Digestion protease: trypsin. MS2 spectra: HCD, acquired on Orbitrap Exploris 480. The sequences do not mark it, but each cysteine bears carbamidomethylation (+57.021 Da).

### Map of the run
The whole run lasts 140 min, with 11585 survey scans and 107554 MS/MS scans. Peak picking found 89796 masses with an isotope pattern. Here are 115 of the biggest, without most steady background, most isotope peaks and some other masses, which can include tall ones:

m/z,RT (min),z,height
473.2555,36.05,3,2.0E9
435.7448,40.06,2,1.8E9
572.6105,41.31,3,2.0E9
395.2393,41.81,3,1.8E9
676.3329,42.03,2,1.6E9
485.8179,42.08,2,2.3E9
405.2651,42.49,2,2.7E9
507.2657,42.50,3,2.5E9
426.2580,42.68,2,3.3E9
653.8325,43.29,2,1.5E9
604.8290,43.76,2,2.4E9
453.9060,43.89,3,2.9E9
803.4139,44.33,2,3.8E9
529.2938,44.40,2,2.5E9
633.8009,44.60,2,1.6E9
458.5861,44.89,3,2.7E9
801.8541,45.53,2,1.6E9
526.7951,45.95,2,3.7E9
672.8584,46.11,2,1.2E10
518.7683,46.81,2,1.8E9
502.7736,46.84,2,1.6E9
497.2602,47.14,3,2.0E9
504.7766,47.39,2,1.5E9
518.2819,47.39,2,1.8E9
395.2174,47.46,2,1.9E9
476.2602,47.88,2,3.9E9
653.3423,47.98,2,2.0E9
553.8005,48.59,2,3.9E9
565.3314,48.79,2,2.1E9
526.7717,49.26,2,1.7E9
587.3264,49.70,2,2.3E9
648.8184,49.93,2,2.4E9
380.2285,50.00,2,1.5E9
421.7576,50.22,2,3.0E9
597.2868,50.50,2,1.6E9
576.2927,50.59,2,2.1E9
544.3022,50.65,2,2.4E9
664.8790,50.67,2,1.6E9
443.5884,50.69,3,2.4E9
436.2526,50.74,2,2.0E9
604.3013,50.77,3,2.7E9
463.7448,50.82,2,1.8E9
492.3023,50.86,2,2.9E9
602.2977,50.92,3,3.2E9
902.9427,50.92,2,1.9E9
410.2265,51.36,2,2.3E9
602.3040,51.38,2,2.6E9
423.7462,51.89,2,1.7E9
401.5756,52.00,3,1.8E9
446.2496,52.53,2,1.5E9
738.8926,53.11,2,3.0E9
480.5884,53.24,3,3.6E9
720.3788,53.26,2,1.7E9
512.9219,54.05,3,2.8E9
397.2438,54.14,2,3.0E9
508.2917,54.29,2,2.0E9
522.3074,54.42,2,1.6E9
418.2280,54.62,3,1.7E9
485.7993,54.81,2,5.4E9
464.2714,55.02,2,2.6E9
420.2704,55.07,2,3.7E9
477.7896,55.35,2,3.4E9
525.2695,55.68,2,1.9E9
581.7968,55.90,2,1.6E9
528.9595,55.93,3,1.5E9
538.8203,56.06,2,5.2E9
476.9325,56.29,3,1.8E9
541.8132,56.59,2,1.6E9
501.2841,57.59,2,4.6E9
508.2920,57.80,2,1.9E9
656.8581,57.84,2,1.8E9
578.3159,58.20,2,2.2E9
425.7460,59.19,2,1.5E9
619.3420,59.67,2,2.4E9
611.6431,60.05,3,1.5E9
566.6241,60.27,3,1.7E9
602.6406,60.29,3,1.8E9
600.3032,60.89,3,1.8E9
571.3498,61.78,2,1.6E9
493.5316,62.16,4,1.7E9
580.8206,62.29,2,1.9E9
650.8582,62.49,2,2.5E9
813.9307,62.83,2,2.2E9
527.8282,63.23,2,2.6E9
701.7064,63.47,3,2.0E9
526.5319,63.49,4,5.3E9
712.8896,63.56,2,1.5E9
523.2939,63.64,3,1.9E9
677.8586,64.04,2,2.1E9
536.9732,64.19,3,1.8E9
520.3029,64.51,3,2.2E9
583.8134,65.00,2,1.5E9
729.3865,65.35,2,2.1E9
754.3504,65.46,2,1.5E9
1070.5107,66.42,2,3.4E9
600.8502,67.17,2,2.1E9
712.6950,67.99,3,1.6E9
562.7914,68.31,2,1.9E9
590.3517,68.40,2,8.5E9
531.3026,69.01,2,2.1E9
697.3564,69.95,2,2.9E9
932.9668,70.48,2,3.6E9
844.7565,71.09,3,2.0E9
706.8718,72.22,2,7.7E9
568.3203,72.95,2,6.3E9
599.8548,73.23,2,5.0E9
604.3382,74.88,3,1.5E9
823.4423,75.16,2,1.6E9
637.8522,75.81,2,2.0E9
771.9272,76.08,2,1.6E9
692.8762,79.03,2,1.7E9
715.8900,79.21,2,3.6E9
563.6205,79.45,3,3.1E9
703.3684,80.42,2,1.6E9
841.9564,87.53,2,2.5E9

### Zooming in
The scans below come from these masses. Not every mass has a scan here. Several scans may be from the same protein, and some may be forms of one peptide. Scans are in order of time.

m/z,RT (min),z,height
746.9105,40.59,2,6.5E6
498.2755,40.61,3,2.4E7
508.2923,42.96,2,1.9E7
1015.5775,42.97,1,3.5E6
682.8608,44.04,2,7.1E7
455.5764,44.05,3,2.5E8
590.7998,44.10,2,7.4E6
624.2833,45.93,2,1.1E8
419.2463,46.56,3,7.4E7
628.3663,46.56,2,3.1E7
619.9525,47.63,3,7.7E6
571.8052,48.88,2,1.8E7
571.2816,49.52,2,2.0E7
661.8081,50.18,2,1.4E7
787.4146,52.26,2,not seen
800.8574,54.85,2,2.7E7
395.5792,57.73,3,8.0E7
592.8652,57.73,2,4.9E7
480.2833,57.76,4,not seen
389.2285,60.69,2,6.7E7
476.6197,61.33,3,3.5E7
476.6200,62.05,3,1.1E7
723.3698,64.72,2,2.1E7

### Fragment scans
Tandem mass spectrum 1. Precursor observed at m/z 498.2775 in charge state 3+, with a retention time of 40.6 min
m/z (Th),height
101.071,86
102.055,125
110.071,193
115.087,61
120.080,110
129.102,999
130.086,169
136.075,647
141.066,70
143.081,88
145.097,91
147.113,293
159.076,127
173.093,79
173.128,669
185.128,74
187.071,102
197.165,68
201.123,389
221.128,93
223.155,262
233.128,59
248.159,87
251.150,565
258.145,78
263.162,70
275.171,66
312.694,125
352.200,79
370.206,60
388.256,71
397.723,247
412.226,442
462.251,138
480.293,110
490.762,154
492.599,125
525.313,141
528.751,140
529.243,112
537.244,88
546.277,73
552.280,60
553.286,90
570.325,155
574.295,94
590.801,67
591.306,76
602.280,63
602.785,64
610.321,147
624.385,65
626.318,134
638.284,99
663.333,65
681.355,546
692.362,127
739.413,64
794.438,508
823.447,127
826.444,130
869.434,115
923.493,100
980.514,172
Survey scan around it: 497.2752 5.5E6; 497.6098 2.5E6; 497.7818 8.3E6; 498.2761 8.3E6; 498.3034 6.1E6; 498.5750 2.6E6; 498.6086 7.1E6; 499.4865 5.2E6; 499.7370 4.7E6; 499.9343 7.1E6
Putative peptide: KLAAEGPSDVHLQK
Match probability: 99%
From: Peptidase M16 inactive domain protein (BILFYP9_03459, A0A6N2WHT5, Bacteroides intestinalis)
Ion assignments: 101.071 (immonium Q); 102.055 (immonium E); 110.071 (immonium H); 129.102 (y1-H2O); 130.086 (y1-NH3); 147.113 (y1); 258.145 (y2-NH3); 263.162 (y4++); 275.171 (y2); 312.694 (y5++); 370.206 (y6++); 388.256 (y3); 462.251 (y8++); 490.762 (y9++); 492.599 (precursor-NH3+++); 525.313 (y4); 546.277 (y10-H2O++); 553.286 (b11++); 570.325 (b6); 590.801 (y11++); 591.306 (y11++ 13C); 624.385 (y5); 626.318 (y12++); 739.413 (y6); 826.444 (y7); 869.434 (b9); 923.493 (y8); 980.514 (y9)

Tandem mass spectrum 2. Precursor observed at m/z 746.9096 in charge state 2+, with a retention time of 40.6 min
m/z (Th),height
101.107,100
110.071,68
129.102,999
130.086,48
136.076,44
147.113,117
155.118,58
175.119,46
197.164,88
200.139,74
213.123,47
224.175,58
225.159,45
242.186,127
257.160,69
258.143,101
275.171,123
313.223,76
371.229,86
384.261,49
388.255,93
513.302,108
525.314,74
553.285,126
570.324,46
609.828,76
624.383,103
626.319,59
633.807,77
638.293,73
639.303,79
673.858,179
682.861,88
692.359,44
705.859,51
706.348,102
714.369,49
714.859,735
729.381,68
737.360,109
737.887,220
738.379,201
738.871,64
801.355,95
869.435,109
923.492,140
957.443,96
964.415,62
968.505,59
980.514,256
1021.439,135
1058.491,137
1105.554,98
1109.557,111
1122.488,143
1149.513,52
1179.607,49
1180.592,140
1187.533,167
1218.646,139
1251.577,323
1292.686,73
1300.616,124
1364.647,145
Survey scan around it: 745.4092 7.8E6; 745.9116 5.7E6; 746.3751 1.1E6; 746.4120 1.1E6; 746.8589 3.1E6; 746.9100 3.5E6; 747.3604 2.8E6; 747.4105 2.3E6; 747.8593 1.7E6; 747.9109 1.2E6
Same neutral mass as scan 1, at another charge and at about the same time. Recurring here: scan 1's y1, y2, y3, y4, y5, y8, y9 and y12++.
Putative peptide: KLAAEGPSDVHLQK
Match probability: 99%
From: Peptidase M16 inactive domain protein (BILFYP9_03459, A0A6N2WHT5, Bacteroides intestinalis)
Ion assignments: 101.107 (a1); 110.071 (immonium H); 129.102 (y1-H2O); 130.086 (y1-NH3); 147.113 (y1); 224.175 (b2-H2O); 225.159 (b2-NH3); 242.186 (b2); 257.160 (y2-H2O); 258.143 (y2-NH3); 275.171 (y2); 313.223 (b3); 371.229 (y3-NH3); 384.261 (b4); 388.255 (y3); 513.302 (b5); 525.314 (y4); 553.285 (b11++); 570.324 (b6); 609.828 (b12++); 624.383 (y5); 626.319 (y12++); 673.858 (b13++); 682.861 (y13++); 869.435 (b9); 923.492 (y8); 968.505 (b10); 980.514 (y9); 1105.554 (b11); 1109.557 (y10); 1180.592 (y11); 1218.646 (b12)
Likely interfering peptide: KLETGYYTTNM(ox)R [z=2] - 175.119 (y1); 638.293 (y5); 692.359 (b6); 801.355 (y6); 964.415 (y7); 1021.439 (y8); 1122.488 (y9)

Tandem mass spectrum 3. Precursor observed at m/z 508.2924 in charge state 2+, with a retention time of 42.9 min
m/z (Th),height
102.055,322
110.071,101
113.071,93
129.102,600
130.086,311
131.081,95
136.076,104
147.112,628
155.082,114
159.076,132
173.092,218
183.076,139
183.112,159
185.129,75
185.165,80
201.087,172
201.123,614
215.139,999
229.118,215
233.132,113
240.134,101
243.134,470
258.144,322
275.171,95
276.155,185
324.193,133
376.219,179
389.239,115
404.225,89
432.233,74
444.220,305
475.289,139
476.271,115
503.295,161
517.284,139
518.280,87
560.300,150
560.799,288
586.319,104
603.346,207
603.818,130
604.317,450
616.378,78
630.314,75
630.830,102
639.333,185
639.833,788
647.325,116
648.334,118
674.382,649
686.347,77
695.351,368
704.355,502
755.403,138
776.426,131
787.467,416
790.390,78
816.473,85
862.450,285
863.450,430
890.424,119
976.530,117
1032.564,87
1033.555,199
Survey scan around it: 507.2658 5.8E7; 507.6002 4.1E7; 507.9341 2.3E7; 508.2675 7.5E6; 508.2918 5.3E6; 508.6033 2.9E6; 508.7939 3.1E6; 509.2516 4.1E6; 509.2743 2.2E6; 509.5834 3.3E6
Putative peptide: EVIAQVTQK
Match probability: 99%
From: Uncharacterized protein (DWX27_23715, A0A415MUI4, Bacteroides intestinalis)
Ion assignments: 102.055 (a1); 129.102 (y1-H2O); 130.086 (y1-NH3); 147.112 (y1); 201.123 (a2); 229.118 (b2); 258.144 (y2-NH3); 275.171 (y2); 324.193 (b3-H2O); 376.219 (y3); 475.289 (y4); 586.319 (y5-NH3); 603.346 (y5); 674.382 (y6); 787.467 (y7)
Likely interfering peptide: IEASSGLSKEEIEK [z=3] - 243.134 (b2); 276.155 (y2); 389.239 (y3); 518.280 (y4); 647.325 (y5); 862.450 (y7)

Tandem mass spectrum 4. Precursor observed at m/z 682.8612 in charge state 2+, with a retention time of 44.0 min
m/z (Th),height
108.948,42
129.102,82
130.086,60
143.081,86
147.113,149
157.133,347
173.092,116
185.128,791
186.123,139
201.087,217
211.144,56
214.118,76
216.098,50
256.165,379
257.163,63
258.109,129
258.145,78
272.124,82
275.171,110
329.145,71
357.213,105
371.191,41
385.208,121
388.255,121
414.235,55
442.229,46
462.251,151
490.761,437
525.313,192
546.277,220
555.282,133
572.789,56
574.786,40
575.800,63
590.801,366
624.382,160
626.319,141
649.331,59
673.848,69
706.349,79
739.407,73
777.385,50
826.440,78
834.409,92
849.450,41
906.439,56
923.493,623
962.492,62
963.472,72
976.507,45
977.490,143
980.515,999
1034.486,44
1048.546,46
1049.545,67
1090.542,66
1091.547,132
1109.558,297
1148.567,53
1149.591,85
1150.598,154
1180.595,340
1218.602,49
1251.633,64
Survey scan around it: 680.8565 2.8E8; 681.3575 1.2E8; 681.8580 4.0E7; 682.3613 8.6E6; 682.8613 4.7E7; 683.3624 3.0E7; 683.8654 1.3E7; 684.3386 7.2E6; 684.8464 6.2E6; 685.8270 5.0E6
Against scan 2, this peptide measures about 128.10 Da lighter. Shared peaks include scan 2's y2, y3, y4, y5, y8, y9, y10 and y11. Moved by the same mass: scan 2's b3 to 185.128 (b2 here), b4 to 256.165 (b3 here), b5 to 385.208 (b4 here), b6 to 442.229 (b5 here), b12 to 1090.542 (b11 here).
Putative peptide: LAAEGPSDVHLQK
Match probability: 99%
From: Peptidase M16 inactive domain protein (BILFYP9_03459, A0A6N2WHT5, Bacteroides intestinalis)
Ion assignments: 129.102 (y1-H2O); 130.086 (y1-NH3); 143.081 (internal-AA); 147.113 (y1); 157.133 (a2); 173.092 (internal-AE-CO); 185.128 (b2); 201.087 (internal-AE); 256.165 (b3); 258.109 (internal-AEG); 258.145 (y2-NH3); 272.124 (internal-AAE); 275.171 (y2); 329.145 (internal-AAEG); 357.213 (a4); 385.208 (b4); 388.255 (y3); 414.235 (a5); 442.229 (b5); 462.251 (y8++); 490.761 (y9++); 525.313 (y4); 546.277 (y10-H2O++); 555.282 (y10++); 590.801 (y11++); 624.382 (y5); 626.319 (b7); 649.331 (internal-PSDVHL); 739.407 (y6); 826.440 (y7); 923.493 (y8); 980.515 (y9); 1090.542 (b11); 1091.547 (y10-H2O); 1109.558 (y10); 1180.595 (y11); 1218.602 (b12); 1251.633 (y12)

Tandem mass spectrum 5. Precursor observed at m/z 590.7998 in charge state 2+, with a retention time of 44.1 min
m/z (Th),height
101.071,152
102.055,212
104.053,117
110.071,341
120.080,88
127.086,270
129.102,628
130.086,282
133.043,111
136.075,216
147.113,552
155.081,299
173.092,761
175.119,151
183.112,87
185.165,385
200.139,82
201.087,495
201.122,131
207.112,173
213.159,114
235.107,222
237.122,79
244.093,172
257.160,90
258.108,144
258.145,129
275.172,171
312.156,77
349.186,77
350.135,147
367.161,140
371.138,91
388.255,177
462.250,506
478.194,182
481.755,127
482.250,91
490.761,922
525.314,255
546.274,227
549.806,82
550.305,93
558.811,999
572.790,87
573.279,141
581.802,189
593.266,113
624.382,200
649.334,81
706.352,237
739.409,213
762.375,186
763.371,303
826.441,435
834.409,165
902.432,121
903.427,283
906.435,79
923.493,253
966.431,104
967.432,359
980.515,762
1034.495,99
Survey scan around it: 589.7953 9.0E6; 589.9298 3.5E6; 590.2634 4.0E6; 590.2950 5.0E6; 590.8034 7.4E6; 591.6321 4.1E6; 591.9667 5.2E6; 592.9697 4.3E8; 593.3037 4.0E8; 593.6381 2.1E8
Compared with scan 4, the neutral mass is about 184.12 Da lighter. Shared peaks include scan 4's y4, y5, y6, y7, y8, y8++, y9 and y9++. Shifted by that mass: that scan's b4 to 201.087 (b2 here), b5 to 258.108 (b3 here), b11 to 906.435 (b9 here), b12 to 1034.495 (b10 here).
Putative peptide: AEGPSDVHLQK
Match probability: 99%
From: Peptidase M16 inactive domain protein (BILFYP9_03459, A0A6N2WHT5, Bacteroides intestinalis)
Ion assignments: 101.071 (immonium Q); 102.055 (immonium E); 110.071 (immonium H); 127.086 (internal-GP-CO); 129.102 (y1-H2O); 130.086 (y1-NH3); 147.113 (y1); 155.081 (internal-GP); 173.092 (a2); 201.087 (b2); 257.160 (y2-H2O); 258.108 (b3); 258.145 (y2-NH3); 275.172 (y2); 388.255 (y3); 462.250 (y8++); 481.755 (y9-H2O++); 482.250 (y9-NH3++); 490.761 (y9++); 525.314 (y4); 546.274 (y10-H2O++); 624.382 (y5); 649.334 (internal-PSDVHL); 739.409 (y6); 826.441 (y7); 906.435 (b9); 923.493 (y8); 980.515 (y9); 1034.495 (b10)

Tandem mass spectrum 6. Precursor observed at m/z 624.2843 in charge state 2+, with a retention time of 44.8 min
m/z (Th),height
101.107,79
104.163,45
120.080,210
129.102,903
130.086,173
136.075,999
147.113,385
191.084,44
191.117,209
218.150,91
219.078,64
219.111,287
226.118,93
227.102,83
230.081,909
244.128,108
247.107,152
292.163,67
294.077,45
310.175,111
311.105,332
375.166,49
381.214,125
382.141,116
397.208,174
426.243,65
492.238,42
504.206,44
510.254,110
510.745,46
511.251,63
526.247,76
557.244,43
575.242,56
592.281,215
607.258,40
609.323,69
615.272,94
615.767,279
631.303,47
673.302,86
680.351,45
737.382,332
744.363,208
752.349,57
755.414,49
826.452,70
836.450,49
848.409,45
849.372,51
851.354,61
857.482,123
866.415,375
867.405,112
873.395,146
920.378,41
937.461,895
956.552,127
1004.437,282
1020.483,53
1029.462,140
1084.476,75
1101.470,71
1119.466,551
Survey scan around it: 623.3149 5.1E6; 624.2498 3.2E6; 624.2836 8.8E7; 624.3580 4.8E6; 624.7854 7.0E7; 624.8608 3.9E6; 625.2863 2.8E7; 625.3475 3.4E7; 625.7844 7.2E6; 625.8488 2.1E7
Putative peptide: KDMEAFESYK
Match probability: 99%
From: Peptidase M16 inactive domain protein (BILFYP9_03459, A0A6N2WHT5, Bacteroides intestinalis)
Ion assignments: 101.107 (a1); 120.080 (immonium F); 129.102 (y1-H2O); 130.086 (y1-NH3); 136.075 (immonium Y); 147.113 (y1); 226.118 (b2-H2O); 227.102 (b2-NH3); 244.128 (b2); 292.163 (y2-H2O); 310.175 (y2); 375.166 (b3); 397.208 (y3); 504.206 (b4); 526.247 (y4); 557.244 (b5-H2O); 575.242 (b5); 615.272 (precursor-H2O++); 615.767 (precursor-NH3++); 744.363 (y6); 851.354 (b7); 873.395 (y7); 920.378 (b8-H2O); 1004.437 (y8); 1101.470 (b9); 1119.466 (y9)
Likely interfering peptide: YM(ox)AEGAVEYAK [z=2] - 218.150 (y2); 311.105 (b2); 381.214 (y3); 382.141 (b3); 510.254 (y4); 609.323 (y5); 737.382 (y7); 937.461 (y9)

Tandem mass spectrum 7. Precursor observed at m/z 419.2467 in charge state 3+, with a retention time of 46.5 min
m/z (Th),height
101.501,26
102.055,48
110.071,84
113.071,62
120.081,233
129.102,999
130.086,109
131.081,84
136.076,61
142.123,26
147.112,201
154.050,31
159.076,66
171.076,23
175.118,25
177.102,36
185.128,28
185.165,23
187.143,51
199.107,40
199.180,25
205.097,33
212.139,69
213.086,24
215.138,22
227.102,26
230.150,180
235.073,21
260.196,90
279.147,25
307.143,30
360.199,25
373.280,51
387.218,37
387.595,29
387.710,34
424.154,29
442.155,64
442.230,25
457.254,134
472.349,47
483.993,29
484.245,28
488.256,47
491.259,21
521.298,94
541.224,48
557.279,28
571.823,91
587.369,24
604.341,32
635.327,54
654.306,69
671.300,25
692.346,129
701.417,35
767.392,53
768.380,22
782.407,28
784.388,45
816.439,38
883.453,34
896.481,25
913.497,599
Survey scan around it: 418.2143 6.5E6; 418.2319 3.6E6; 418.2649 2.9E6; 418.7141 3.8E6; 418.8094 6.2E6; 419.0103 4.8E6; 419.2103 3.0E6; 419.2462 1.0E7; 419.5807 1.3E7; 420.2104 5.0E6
Putative peptide: ITKPDNDVLIK
Match probability: 99%
From: Uncharacterized protein (DWX27_23715, A0A415MUI4, Bacteroides intestinalis)
Ion assignments: 129.102 (y1-H2O); 130.086 (y1-NH3); 147.112 (y1); 187.143 (y3++); 215.138 (b2); 260.196 (y2); 373.280 (y3); 442.155 (internal-PDND); 442.230 (b8++); 457.254 (y8++); 472.349 (y4); 521.298 (y9++); 541.224 (internal-PDNDV); 571.823 (y10++); 587.369 (y5); 654.306 (internal-PDNDVL); 701.417 (y6); 784.388 (b7); 816.439 (y7); 883.453 (b8); 896.481 (y8-NH3); 913.497 (y8)
Likely interfering peptide: FGFQNAR [z=2] - 175.118 (y1); 205.097 (b2); 360.199 (y3); 488.256 (y4); 635.327 (y5); 692.346 (y6)

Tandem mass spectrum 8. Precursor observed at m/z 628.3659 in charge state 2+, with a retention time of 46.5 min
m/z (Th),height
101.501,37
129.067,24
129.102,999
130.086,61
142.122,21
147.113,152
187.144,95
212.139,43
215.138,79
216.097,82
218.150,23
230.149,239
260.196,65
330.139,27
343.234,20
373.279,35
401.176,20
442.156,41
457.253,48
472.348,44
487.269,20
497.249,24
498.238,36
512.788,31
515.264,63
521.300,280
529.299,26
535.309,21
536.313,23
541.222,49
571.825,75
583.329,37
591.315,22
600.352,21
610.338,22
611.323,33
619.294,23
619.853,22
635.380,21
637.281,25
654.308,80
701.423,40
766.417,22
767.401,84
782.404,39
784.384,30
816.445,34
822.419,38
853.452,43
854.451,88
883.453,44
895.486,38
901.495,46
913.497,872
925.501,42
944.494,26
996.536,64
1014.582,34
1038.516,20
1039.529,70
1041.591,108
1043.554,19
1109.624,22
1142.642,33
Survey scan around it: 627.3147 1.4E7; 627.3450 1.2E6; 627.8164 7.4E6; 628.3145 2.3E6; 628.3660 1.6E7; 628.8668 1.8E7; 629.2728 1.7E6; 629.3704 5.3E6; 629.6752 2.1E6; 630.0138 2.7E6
Same neutral mass as scan 7, in a different charge state and at about the same time. Shared peaks include scan 7's y3, y4, y6, y7, y8, y8++, y9++ and y10++.
Putative peptide: ITKPDNDVLIK
Match probability: 99%
From: Uncharacterized protein (DWX27_23715, A0A415MUI4, Bacteroides intestinalis)
Ion assignments: 129.102 (y1-H2O); 130.086 (y1-NH3); 147.113 (y1); 187.144 (a2); 212.139 (internal-TK-H2O); 215.138 (b2); 230.149 (internal-TK); 260.196 (y2); 343.234 (b3); 373.279 (y3); 442.156 (internal-PDND); 457.253 (y8++); 472.348 (y4); 512.788 (y9-NH3++); 521.300 (y9++); 541.222 (internal-PDNDV); 571.825 (y10++); 619.853 (precursor-NH3++); 654.308 (internal-PDNDVL); 701.423 (y6); 784.384 (b7); 816.445 (y7); 883.453 (b8); 895.486 (y8-H2O); 913.497 (y8); 996.536 (b9); 1041.591 (y9); 1109.624 (b10); 1142.642 (y10)

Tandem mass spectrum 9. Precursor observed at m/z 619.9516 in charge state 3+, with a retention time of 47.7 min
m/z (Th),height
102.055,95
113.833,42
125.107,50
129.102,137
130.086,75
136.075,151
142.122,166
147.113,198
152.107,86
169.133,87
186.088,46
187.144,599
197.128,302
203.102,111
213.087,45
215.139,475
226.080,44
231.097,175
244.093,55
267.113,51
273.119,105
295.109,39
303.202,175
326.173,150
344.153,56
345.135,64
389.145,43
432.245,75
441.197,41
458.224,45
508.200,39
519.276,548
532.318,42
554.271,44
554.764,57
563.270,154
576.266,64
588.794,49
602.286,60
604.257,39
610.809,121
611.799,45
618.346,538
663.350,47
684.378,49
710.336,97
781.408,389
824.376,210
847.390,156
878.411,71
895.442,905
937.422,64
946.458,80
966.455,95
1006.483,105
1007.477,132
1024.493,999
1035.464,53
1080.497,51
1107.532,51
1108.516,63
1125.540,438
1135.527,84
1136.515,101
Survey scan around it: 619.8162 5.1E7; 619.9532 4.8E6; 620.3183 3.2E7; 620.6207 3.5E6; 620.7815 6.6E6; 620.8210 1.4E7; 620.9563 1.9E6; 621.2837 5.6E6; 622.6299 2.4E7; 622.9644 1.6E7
Putative peptide: EKEGGTYGVNCMGSLQK
Match probability: 75%
Close rivals: other 25%
From: Peptidase M16 inactive domain protein (BILFYP9_03459, A0A6N2WHT5, Bacteroides intestinalis), if the peptide is right
Ion assignments: 102.055 (a1); 129.102 (y1-H2O); 130.086 (y1-NH3); 136.075 (immonium Y); 147.113 (y1); 532.318 (y5); 602.286 (b6); 663.350 (y6); 937.422 (y8); 1007.477 (a10); 1035.464 (b10)

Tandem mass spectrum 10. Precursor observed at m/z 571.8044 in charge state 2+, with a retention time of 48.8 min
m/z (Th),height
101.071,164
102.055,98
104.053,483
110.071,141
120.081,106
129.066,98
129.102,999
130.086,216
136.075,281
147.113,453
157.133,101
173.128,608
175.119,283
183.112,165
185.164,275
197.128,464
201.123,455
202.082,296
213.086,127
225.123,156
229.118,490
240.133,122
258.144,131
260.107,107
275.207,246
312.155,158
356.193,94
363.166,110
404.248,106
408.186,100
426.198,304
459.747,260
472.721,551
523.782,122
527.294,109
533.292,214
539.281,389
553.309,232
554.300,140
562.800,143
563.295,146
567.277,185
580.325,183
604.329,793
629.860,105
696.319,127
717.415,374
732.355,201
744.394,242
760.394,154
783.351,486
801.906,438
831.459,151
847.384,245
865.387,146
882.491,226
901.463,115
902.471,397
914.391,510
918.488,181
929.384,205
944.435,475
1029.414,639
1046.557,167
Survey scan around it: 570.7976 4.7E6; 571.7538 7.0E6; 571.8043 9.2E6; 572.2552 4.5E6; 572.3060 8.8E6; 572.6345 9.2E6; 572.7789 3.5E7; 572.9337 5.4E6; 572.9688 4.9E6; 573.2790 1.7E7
Putative peptide: (pyro)-QISNLAEEKK
Match probability: 99%
From: Uncharacterized protein (DWX27_23715, A0A415MUI4, Bacteroides intestinalis)
Ion assignments: 101.071 (immonium Q); 102.055 (immonium E); 129.102 (y1-H2O); 130.086 (y1-NH3); 147.113 (y1); 197.128 (a2); 225.123 (b2); 275.207 (y2); 312.155 (b3); 404.248 (y3); 408.186 (b4-H2O); 426.198 (b4); 459.747 (y8++); 533.292 (y4); 539.281 (b5); 562.800 (precursor-H2O++); 563.295 (precursor-NH3++); 604.329 (y5); 717.415 (y6); 831.459 (y7); 901.463 (y8-NH3); 918.488 (y8)
Likely interfering peptide: IDMSEYQEK [z=2] - 229.118 (b2); 567.277 (y4); 696.319 (y5); 783.351 (y6); 914.391 (y7); 1029.414 (y8)

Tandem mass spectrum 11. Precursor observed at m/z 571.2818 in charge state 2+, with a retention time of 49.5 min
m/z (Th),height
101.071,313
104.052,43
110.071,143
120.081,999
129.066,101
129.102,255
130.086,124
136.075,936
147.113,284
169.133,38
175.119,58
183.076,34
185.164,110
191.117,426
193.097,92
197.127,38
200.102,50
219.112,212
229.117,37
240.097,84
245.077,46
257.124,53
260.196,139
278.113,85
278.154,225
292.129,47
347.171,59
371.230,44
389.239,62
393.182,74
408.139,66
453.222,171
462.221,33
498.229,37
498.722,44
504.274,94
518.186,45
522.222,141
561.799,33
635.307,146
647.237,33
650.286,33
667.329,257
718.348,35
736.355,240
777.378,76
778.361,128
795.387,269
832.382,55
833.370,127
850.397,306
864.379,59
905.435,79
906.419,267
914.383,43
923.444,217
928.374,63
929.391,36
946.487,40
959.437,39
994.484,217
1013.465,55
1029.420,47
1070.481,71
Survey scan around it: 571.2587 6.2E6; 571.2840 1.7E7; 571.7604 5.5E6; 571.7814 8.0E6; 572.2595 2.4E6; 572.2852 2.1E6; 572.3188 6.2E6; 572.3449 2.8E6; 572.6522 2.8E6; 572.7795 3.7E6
Putative peptide: FAQQYDELK
Match probability: 99%
From: Uncharacterized protein (DWX27_23715, A0A415MUI4, Bacteroides intestinalis)
Ion assignments: 101.071 (immonium Q); 120.081 (immonium F); 129.102 (y1-H2O); 130.086 (y1-NH3); 136.075 (immonium Y); 147.113 (y1); 191.117 (a2); 200.102 (internal-AQ); 219.112 (b2); 245.077 (internal-DE); 257.124 (internal-QQ); 260.196 (y2); 347.171 (b3); 371.230 (y3-H2O); 389.239 (y3); 408.139 (internal-YDE); 453.222 (y7-H2O++); 667.329 (y5); 777.378 (y6-H2O); 778.361 (y6-NH3); 795.387 (y6); 905.435 (y7-H2O); 906.419 (y7-NH3); 923.444 (y7); 994.484 (y8)
Likely interfering peptide: AGYNTIEDMK [z=2] - 129.066 (b2); 278.154 (y2); 292.129 (b3); 393.182 (y3); 522.222 (y4); 635.307 (y5); 736.355 (y6); 850.397 (y7); 1013.465 (y8); 1070.481 (y9)

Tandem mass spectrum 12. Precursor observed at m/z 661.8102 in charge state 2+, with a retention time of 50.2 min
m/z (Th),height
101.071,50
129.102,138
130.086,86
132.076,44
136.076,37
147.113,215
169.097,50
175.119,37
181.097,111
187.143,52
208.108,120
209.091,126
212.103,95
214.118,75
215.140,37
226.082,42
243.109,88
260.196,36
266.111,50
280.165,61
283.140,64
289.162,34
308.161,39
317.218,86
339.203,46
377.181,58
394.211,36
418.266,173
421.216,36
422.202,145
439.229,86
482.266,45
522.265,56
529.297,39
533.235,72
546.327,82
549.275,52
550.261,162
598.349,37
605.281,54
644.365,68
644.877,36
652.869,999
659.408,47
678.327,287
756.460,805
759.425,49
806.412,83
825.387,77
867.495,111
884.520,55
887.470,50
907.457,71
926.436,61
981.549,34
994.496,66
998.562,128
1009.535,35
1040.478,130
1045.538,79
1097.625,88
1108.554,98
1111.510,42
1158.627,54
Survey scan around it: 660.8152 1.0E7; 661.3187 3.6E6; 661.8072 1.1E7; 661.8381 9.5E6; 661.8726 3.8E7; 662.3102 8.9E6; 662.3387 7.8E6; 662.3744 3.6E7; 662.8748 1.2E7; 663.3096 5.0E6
Putative peptide: NPANTFPYENR
Match probability: 90%
From: Uncharacterized protein (DWX27_23715, A0A415MUI4, Bacteroides intestinalis)
Ion assignments: 136.076 (immonium Y); 175.119 (y1); 212.103 (b2); 266.111 (b3-NH3); 283.140 (b3); 289.162 (y2); 825.387 (y6); 926.436 (y7); 1040.478 (y8); 1111.510 (y9)
Likely interfering peptide: QPVNQPLQTGLK [z=2] - 147.113 (y1); 260.196 (y2); 317.218 (y3); 418.266 (y4); 439.229 (b4); 546.327 (y5); 659.408 (y6); 756.460 (y7); 884.520 (y8); 998.562 (y9); 1097.625 (y10)

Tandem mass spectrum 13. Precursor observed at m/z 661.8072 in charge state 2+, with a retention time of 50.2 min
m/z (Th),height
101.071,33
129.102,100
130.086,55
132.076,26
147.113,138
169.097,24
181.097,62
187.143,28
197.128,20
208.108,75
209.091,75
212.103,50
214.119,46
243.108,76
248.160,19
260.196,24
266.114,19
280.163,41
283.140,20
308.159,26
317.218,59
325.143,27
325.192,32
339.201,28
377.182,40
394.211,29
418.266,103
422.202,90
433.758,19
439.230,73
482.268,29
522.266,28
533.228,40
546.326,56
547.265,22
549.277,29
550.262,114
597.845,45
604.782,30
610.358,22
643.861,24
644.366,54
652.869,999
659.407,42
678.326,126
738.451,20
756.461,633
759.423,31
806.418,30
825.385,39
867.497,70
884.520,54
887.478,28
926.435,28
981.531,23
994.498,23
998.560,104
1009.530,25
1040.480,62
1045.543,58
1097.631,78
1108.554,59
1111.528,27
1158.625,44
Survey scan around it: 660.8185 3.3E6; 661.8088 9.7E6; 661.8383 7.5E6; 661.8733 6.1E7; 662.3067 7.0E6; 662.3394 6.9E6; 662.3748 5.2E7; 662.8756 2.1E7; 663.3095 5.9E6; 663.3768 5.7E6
Same precursor as scan 12 and at about the same time. The peaks in common include that scan's b2, b3, y6, y7, y8 and y9.
Putative peptide: NPANTFPYENR
Match probability: 90%
From: Uncharacterized protein (DWX27_23715, A0A415MUI4, Bacteroides intestinalis)
Ion assignments: 212.103 (b2); 266.114 (b3-NH3); 283.140 (b3); 547.265 (y9-H2O++); 604.782 (y10++); 678.326 (y5); 825.385 (y6); 926.435 (y7); 1040.480 (y8); 1111.528 (y9)
Likely interfering peptide: QPVNQPLQTGLK [z=2] - 147.113 (y1); 260.196 (y2); 317.218 (y3); 418.266 (y4); 439.230 (b4); 546.326 (y5); 659.407 (y6); 756.461 (y7); 884.520 (y8); 998.560 (y9); 1097.631 (y10)

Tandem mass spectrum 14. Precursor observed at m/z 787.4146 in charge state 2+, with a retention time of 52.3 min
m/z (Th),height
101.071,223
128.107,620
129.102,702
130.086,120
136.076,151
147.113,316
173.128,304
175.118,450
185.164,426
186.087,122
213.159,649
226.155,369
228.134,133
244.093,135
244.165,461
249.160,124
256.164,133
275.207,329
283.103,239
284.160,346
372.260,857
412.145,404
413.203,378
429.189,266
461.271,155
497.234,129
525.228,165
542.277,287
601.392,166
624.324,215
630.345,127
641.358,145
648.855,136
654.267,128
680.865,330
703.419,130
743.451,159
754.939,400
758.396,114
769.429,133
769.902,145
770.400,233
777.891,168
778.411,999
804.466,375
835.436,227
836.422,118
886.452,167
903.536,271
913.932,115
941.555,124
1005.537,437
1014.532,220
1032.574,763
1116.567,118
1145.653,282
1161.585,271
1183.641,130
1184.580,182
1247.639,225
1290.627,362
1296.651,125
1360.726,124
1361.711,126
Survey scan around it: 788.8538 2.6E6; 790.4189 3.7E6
Putative peptide: QGNEIEVTMTVPKK
Match probability: 99%
From: Peptidase M16 inactive domain protein (BILFYP9_03459, A0A6N2WHT5, Bacteroides intestinalis)
Ion assignments: 101.071 (a1); 129.102 (y1-H2O); 130.086 (y1-NH3); 147.113 (y1); 186.087 (b2); 275.207 (y2); 283.103 (b3-NH3); 372.260 (y3); 412.145 (b4-NH3); 525.228 (b5-NH3); 654.267 (b6-NH3); 703.419 (y6); 778.411 (precursor-H2O++); 804.466 (y7); 903.536 (y8); 1032.574 (y9); 1145.653 (y10)

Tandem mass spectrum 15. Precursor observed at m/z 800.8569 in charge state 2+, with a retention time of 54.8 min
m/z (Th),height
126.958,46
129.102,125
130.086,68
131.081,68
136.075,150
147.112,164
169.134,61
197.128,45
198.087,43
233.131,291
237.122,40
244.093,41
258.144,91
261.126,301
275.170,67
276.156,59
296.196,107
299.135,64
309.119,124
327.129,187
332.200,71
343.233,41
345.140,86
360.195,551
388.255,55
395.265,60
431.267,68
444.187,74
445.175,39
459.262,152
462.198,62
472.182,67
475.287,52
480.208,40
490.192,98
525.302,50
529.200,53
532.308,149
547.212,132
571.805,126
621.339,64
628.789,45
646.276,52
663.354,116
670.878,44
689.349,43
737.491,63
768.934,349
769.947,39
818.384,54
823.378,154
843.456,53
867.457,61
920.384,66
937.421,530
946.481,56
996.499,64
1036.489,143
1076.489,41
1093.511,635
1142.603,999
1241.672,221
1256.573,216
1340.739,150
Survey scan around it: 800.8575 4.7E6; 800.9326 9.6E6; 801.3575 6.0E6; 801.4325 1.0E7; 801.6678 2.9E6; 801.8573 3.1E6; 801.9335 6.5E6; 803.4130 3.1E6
Putative peptide: EGGTYGVNCMGSLQK
Match probability: 99%
From: Peptidase M16 inactive domain protein (BILFYP9_03459, A0A6N2WHT5, Bacteroides intestinalis)
Ion assignments: 129.102 (y1-H2O); 130.086 (y1-NH3); 136.075 (immonium Y); 147.112 (y1); 244.093 (b3); 258.144 (y2-NH3); 275.170 (y2); 327.129 (b4-H2O); 345.140 (b4); 388.255 (y3); 475.287 (y4); 490.192 (b5-H2O); 532.308 (y5); 547.212 (b6-H2O); 628.789 (y11++); 646.276 (b7-H2O); 663.354 (y6); 823.378 (y7); 937.421 (y8); 1036.489 (y9); 1076.489 (y10-NH3); 1093.511 (y10); 1256.573 (y11)
Likely interfering peptide: M(ox)IVVPVKEGENIEK [z=2] - 261.126 (b2); 276.156 (y2); 360.195 (b3); 459.262 (b4); 689.349 (y6); 818.384 (y7); 946.481 (y8); 1142.603 (y10); 1241.672 (y11); 1340.739 (y12)

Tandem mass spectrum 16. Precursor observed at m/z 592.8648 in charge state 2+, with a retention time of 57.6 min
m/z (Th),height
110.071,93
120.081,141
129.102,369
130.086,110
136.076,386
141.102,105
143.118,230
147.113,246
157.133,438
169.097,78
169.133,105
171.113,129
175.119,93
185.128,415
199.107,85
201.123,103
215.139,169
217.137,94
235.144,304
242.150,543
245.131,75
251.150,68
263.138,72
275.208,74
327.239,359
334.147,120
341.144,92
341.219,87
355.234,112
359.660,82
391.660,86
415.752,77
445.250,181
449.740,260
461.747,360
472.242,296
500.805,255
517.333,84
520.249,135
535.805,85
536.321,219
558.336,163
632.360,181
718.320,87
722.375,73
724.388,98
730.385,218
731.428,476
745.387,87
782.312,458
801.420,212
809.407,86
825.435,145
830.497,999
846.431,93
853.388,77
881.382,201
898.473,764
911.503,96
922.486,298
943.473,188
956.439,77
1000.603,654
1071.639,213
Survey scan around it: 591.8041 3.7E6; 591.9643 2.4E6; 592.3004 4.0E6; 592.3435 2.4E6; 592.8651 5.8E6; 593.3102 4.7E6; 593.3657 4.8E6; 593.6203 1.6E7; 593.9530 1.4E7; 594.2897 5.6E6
Putative peptide: LAGIVVDELKK
Match probability: 99%
From: Peptidase M16 inactive domain protein (BILFYP9_03459, A0A6N2WHT5, Bacteroides intestinalis)
Ion assignments: 129.102 (y1-H2O); 130.086 (y1-NH3); 147.113 (y1); 157.133 (a2); 185.128 (b2); 242.150 (b3); 275.208 (y2); 327.239 (a4); 341.219 (internal-AGIV); 355.234 (b4); 415.752 (y7++); 500.805 (y9++); 517.333 (y4); 536.321 (y10++); 632.360 (y5); 731.428 (y6); 830.497 (y7); 1000.603 (y9); 1071.639 (y10)
Likely interfering peptide: HLGPDM(ox)DVPAGDIGVGGR [z=3] - 175.119 (y1); 251.150 (b2); 445.250 (y5); 520.249 (b5); 558.336 (y6); 730.385 (y8); 782.312 (b7); 801.420 (y9); 881.382 (b8); 898.473 (y10)

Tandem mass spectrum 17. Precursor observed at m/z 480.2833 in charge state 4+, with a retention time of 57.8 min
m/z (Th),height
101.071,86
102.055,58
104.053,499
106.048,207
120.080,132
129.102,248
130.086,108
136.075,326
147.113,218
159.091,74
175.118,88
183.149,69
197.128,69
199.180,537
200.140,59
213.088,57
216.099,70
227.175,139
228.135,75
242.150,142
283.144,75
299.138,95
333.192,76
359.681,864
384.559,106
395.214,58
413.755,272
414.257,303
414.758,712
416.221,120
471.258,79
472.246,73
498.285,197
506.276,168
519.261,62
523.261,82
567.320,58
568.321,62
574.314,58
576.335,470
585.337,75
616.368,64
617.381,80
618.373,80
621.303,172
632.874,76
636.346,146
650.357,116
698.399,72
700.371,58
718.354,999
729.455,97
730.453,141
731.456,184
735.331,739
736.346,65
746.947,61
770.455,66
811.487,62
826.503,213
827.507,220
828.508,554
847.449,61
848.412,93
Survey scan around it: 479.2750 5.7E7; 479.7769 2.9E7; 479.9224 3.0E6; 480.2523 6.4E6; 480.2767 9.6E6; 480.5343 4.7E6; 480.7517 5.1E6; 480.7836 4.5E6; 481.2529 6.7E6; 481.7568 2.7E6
Putative peptide: INLAYTKVTSPISGRIGK
Match probability: 85%
Close rivals: other 15%
From: Multidrug efflux RND transporter periplasmic adaptor subunit AcrA (acrA, A0A6I0S638, Bacteroides thetaiotaomicron)
Ion assignments: 129.102 (y1-H2O); 130.086 (y1-NH3); 136.075 (immonium Y); 147.113 (y1); 200.140 (a2); 228.135 (b2); 414.257 (y8++); 617.381 (y6); 730.453 (y7); 827.507 (y8)

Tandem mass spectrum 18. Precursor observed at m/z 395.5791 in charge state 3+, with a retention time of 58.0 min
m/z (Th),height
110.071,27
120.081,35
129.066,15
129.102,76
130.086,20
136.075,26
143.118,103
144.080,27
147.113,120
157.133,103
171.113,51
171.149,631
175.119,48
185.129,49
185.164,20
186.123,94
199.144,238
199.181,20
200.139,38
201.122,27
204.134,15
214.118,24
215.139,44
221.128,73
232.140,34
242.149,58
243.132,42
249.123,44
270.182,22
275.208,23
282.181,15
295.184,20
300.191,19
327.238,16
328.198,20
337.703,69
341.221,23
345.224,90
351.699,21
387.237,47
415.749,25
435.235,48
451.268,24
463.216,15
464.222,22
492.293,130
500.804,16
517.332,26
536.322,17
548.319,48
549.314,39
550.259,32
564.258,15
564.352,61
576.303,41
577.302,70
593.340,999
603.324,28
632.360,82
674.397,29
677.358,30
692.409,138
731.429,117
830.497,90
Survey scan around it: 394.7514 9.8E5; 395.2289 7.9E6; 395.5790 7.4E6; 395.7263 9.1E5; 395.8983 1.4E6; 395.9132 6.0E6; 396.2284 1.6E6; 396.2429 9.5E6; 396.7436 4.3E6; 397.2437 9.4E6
Same neutral mass as scan 16, in a different charge state and at about the same time. The peaks in common include that scan's y2, y4, y5, y6, y7, y7++, y9++ and y10++.
Putative peptide: LAGIVVDELKK
Match probability: 99%
From: Peptidase M16 inactive domain protein (BILFYP9_03459, A0A6N2WHT5, Bacteroides intestinalis)
Ion assignments: 129.102 (y1-H2O); 130.086 (y1-NH3); 147.113 (y1); 157.133 (a2); 185.129 (b2); 242.149 (b3); 275.208 (y2); 415.749 (y7++); 492.293 (y9-NH3++); 500.804 (y9++); 517.332 (y4); 536.322 (y10++); 632.360 (y5); 731.429 (y6); 830.497 (y7)
Likely interfering peptide: VVTFLGR [z=2] - 175.119 (y1); 199.144 (b2); 232.140 (y2); 300.191 (b3); 345.224 (y3); 593.340 (y5); 692.409 (y6)

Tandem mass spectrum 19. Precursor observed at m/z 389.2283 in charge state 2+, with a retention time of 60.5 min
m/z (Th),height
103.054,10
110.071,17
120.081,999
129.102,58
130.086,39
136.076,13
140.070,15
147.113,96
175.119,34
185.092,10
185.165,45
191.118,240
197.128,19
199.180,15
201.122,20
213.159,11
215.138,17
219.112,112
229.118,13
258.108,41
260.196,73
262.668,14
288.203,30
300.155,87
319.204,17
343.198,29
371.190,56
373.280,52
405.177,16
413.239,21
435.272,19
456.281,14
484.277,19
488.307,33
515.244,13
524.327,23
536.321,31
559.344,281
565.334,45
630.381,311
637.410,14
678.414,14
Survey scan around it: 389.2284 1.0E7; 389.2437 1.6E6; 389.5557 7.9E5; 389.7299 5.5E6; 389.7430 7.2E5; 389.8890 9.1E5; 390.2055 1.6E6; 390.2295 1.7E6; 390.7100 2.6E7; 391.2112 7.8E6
Putative peptide: FAADLLK
Match probability: 99%
From: Peptidase M16 inactive domain protein (BILFYP9_03459, A0A6N2WHT5, Bacteroides intestinalis)
Ion assignments: 120.081 (immonium F); 129.102 (y1-H2O); 130.086 (y1-NH3); 147.113 (y1); 191.118 (a2); 201.122 (internal-DL-CO); 219.112 (b2); 229.118 (internal-DL); 258.108 (internal-AAD); 260.196 (y2); 300.155 (internal-ADL); 371.190 (internal-AADL); 373.280 (y3); 405.177 (b4); 413.239 (internal-ADLL); 488.307 (y4); 559.344 (y5); 630.381 (y6)

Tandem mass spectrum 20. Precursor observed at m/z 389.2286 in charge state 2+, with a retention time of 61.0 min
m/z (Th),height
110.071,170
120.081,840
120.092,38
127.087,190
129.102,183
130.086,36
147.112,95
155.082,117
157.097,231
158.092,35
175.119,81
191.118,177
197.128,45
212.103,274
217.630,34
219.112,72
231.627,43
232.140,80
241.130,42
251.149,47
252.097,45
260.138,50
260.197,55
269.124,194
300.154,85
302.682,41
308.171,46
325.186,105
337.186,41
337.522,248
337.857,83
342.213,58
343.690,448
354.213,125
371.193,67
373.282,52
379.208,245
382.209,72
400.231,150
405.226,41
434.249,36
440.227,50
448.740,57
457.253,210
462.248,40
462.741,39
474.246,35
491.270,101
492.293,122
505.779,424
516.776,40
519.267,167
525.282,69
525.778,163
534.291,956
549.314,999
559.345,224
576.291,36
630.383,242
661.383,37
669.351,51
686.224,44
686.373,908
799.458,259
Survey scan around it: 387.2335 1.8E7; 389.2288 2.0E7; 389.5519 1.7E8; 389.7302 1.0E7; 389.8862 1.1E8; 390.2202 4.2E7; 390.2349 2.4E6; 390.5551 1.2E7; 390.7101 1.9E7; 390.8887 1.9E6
The same precursor as scan 19 and at about the same time. The peaks in common include scan 19's b2, y1, y2, y3, y5 and y6.
Putative peptide: FAADLLK
Match probability: 98%
From: Peptidase M16 inactive domain protein (BILFYP9_03459, A0A6N2WHT5, Bacteroides intestinalis)
Ion assignments: 120.081 (immonium F); 129.102 (y1-H2O); 130.086 (y1-NH3); 147.112 (y1); 191.118 (a2); 219.112 (b2); 260.197 (y2); 373.282 (y3); 559.345 (y5); 630.383 (y6)

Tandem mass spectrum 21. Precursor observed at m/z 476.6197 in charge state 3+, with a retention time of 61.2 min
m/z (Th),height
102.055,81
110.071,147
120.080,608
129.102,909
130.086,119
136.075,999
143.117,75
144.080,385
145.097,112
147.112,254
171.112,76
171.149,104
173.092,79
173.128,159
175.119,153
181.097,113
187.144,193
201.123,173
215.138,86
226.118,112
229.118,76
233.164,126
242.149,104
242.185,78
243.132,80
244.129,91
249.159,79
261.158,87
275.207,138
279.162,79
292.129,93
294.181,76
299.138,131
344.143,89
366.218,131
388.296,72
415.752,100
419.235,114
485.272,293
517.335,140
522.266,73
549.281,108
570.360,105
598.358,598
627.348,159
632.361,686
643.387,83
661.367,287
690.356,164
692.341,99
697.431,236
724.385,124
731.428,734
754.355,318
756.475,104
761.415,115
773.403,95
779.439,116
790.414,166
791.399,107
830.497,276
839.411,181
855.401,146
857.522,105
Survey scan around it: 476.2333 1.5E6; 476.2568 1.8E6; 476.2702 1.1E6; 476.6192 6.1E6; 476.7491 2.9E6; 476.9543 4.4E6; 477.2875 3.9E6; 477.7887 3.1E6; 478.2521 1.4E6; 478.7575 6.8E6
Against scan 18, this peptide measures about 243.12 Da heavier. Shared peaks include scan 18's y1, y2, y4, y5, y6, y7 and y7++. Moved by the same mass: that scan's b3 to 485.272 (b5 here).
Putative peptide: DKLAGIVVDELKK
Match probability: 99%
From: Peptidase M16 inactive domain protein (BILFYP9_03459, A0A6N2WHT5, Bacteroides intestinalis)
Ion assignments: 102.055 (immonium E); 129.102 (y1-H2O); 130.086 (y1-NH3); 147.112 (y1); 226.118 (b2-H2O); 242.149 (internal-LAG); 244.129 (b2); 275.207 (y2); 344.143 (internal-VDE); 366.218 (y6++); 415.752 (y7++); 485.272 (b5); 517.335 (y4); 570.360 (a6); 598.358 (b6); 632.361 (y5); 731.428 (y6); 830.497 (y7)

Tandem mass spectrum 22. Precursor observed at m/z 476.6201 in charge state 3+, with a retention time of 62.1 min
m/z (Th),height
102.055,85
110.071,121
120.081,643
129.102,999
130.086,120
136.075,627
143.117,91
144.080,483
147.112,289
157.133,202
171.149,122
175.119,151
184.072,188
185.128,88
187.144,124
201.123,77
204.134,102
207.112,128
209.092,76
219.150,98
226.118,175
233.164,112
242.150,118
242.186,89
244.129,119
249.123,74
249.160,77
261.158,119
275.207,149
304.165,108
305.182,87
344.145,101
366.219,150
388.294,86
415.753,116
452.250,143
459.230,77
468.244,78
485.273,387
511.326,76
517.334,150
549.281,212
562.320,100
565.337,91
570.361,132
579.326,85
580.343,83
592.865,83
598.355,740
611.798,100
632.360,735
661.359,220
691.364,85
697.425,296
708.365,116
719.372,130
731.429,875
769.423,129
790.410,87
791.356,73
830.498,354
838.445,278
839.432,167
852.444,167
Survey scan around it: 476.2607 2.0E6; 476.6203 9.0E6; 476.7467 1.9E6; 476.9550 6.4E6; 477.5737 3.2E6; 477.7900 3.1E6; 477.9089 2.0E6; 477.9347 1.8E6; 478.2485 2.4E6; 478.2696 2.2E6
The same precursor as scan 21. The peaks in common include scan 21's y1, y2, y4, y5, y6, y6++, y7 and y7++.
Putative peptide: DKLAGIVVDELKK
Match probability: 99%
From: Peptidase M16 inactive domain protein (BILFYP9_03459, A0A6N2WHT5, Bacteroides intestinalis)
Ion assignments: 102.055 (immonium E); 129.102 (y1-H2O); 130.086 (y1-NH3); 147.112 (y1); 226.118 (b2-H2O); 242.150 (internal-LAG); 244.129 (b2); 275.207 (y2); 344.145 (internal-VDE); 366.219 (y6++); 388.294 (y3); 415.753 (y7++); 468.244 (b5-NH3); 485.273 (b5); 517.334 (y4); 570.361 (a6); 580.343 (b6-H2O); 592.865 (y11++); 598.355 (b6); 632.360 (y5); 697.425 (b7); 731.429 (y6); 830.498 (y7)

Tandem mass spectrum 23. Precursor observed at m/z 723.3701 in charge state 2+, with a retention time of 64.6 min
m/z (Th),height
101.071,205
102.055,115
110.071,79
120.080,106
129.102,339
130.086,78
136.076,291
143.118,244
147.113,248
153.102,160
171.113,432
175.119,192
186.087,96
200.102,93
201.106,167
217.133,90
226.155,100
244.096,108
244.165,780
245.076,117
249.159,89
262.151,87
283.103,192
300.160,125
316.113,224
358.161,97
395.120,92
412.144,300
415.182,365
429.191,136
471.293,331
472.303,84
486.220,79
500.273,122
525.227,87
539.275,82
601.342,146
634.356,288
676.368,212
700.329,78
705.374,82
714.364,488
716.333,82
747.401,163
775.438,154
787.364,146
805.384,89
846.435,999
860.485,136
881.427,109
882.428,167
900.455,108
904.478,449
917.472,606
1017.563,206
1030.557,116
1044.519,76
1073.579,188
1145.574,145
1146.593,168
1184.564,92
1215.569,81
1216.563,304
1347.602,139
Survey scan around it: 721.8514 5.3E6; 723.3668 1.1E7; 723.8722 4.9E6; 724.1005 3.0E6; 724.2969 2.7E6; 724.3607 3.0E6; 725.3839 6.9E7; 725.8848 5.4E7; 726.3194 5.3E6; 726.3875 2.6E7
Relative to scan 14, the neutral mass is about 128.09 Da lighter. Recurring here: scan 14's b2 and y1. Shifted by that mass: that scan's y3 to 244.165 (y2 here), y7 to 676.368 (y6 here), y8 to 775.438 (y7 here), y9 to 904.478 (y8 here), y10 to 1017.563 (y9 here).
Putative peptide: QGNEIEVTMTVPK
Match probability: 99%
From: Peptidase M16 inactive domain protein (BILFYP9_03459, A0A6N2WHT5, Bacteroides intestinalis)
Ion assignments: 101.071 (a1); 102.055 (immonium E); 129.102 (y1-H2O); 130.086 (y1-NH3); 147.113 (y1); 186.087 (b2); 226.155 (y2-H2O); 244.165 (y2); 283.103 (b3-NH3); 412.144 (b4-NH3); 486.220 (internal-NEIE); 525.227 (b5-NH3); 676.368 (y6); 714.364 (precursor-H2O++); 775.438 (y7); 904.478 (y8); 1017.563 (y9); 1184.564 (b11-H2O)

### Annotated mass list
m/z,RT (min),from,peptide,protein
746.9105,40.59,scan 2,KLAAEGPSDVHLQK,Peptidase M16 inactive domain protein (A0A6N2WHT5)
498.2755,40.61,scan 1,KLAAEGPSDVHLQK,Peptidase M16 inactive domain protein (A0A6N2WHT5)
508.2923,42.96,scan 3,EVIAQVTQK,Uncharacterized protein (A0A415MUI4)
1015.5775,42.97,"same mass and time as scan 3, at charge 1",EVIAQVTQK,Uncharacterized protein (A0A415MUI4)
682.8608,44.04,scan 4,LAAEGPSDVHLQK,Peptidase M16 inactive domain protein (A0A6N2WHT5)
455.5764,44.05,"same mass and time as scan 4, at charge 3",LAAEGPSDVHLQK,Peptidase M16 inactive domain protein (A0A6N2WHT5)
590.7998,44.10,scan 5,AEGPSDVHLQK,Peptidase M16 inactive domain protein (A0A6N2WHT5)
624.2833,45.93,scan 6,KDMEAFESYK,Peptidase M16 inactive domain protein (A0A6N2WHT5)
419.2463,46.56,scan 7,ITKPDNDVLIK,Uncharacterized protein (A0A415MUI4)
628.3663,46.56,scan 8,ITKPDNDVLIK,Uncharacterized protein (A0A415MUI4)
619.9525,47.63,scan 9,EKEGGTYGVNCMGSLQK (uncertain),"Peptidase M16 inactive domain protein (A0A6N2WHT5), if the peptide is right"
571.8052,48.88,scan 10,(pyro)-QISNLAEEKK,Uncharacterized protein (A0A415MUI4)
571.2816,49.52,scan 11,FAQQYDELK,Uncharacterized protein (A0A415MUI4)
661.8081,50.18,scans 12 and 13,NPANTFPYENR,Uncharacterized protein (A0A415MUI4)
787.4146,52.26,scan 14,QGNEIEVTMTVPKK,Peptidase M16 inactive domain protein (A0A6N2WHT5)
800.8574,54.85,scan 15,EGGTYGVNCMGSLQK,Peptidase M16 inactive domain protein (A0A6N2WHT5)
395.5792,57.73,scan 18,LAGIVVDELKK,Peptidase M16 inactive domain protein (A0A6N2WHT5)
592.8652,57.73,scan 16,LAGIVVDELKK,Peptidase M16 inactive domain protein (A0A6N2WHT5)
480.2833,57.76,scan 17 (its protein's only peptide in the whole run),INLAYTKVTSPISGRIGK,acrA (rests on one peptide)
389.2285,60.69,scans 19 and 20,FAADLLK,Peptidase M16 inactive domain protein (A0A6N2WHT5)
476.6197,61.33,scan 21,DKLAGIVVDELKK,Peptidase M16 inactive domain protein (A0A6N2WHT5)
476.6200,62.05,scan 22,DKLAGIVVDELKK,Peptidase M16 inactive domain protein (A0A6N2WHT5)
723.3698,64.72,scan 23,QGNEIEVTMTVPK,Peptidase M16 inactive domain protein (A0A6N2WHT5)

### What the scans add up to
- Scans 1, 2, 4, 5, 6, 14, 15, 16, 18, 19, 20, 21, 22 and 23: 10 peptides of Peptidase M16 inactive domain protein (BILFYP9_03459, A0A6N2WHT5, Bacteroides intestinalis). These scans cover residues 645-654, 814-828, 848-873 and 925-945 of its 945 residues. Scan 9 may belong here too.
- Scans 3, 7, 8, 10, 11, 12 and 13: 5 peptides of Uncharacterized protein (DWX27_23715, A0A415MUI4, Bacteroides intestinalis). These scans cover residues 52-60, 130-138, 145-154 and 215-236 of its 289 residues.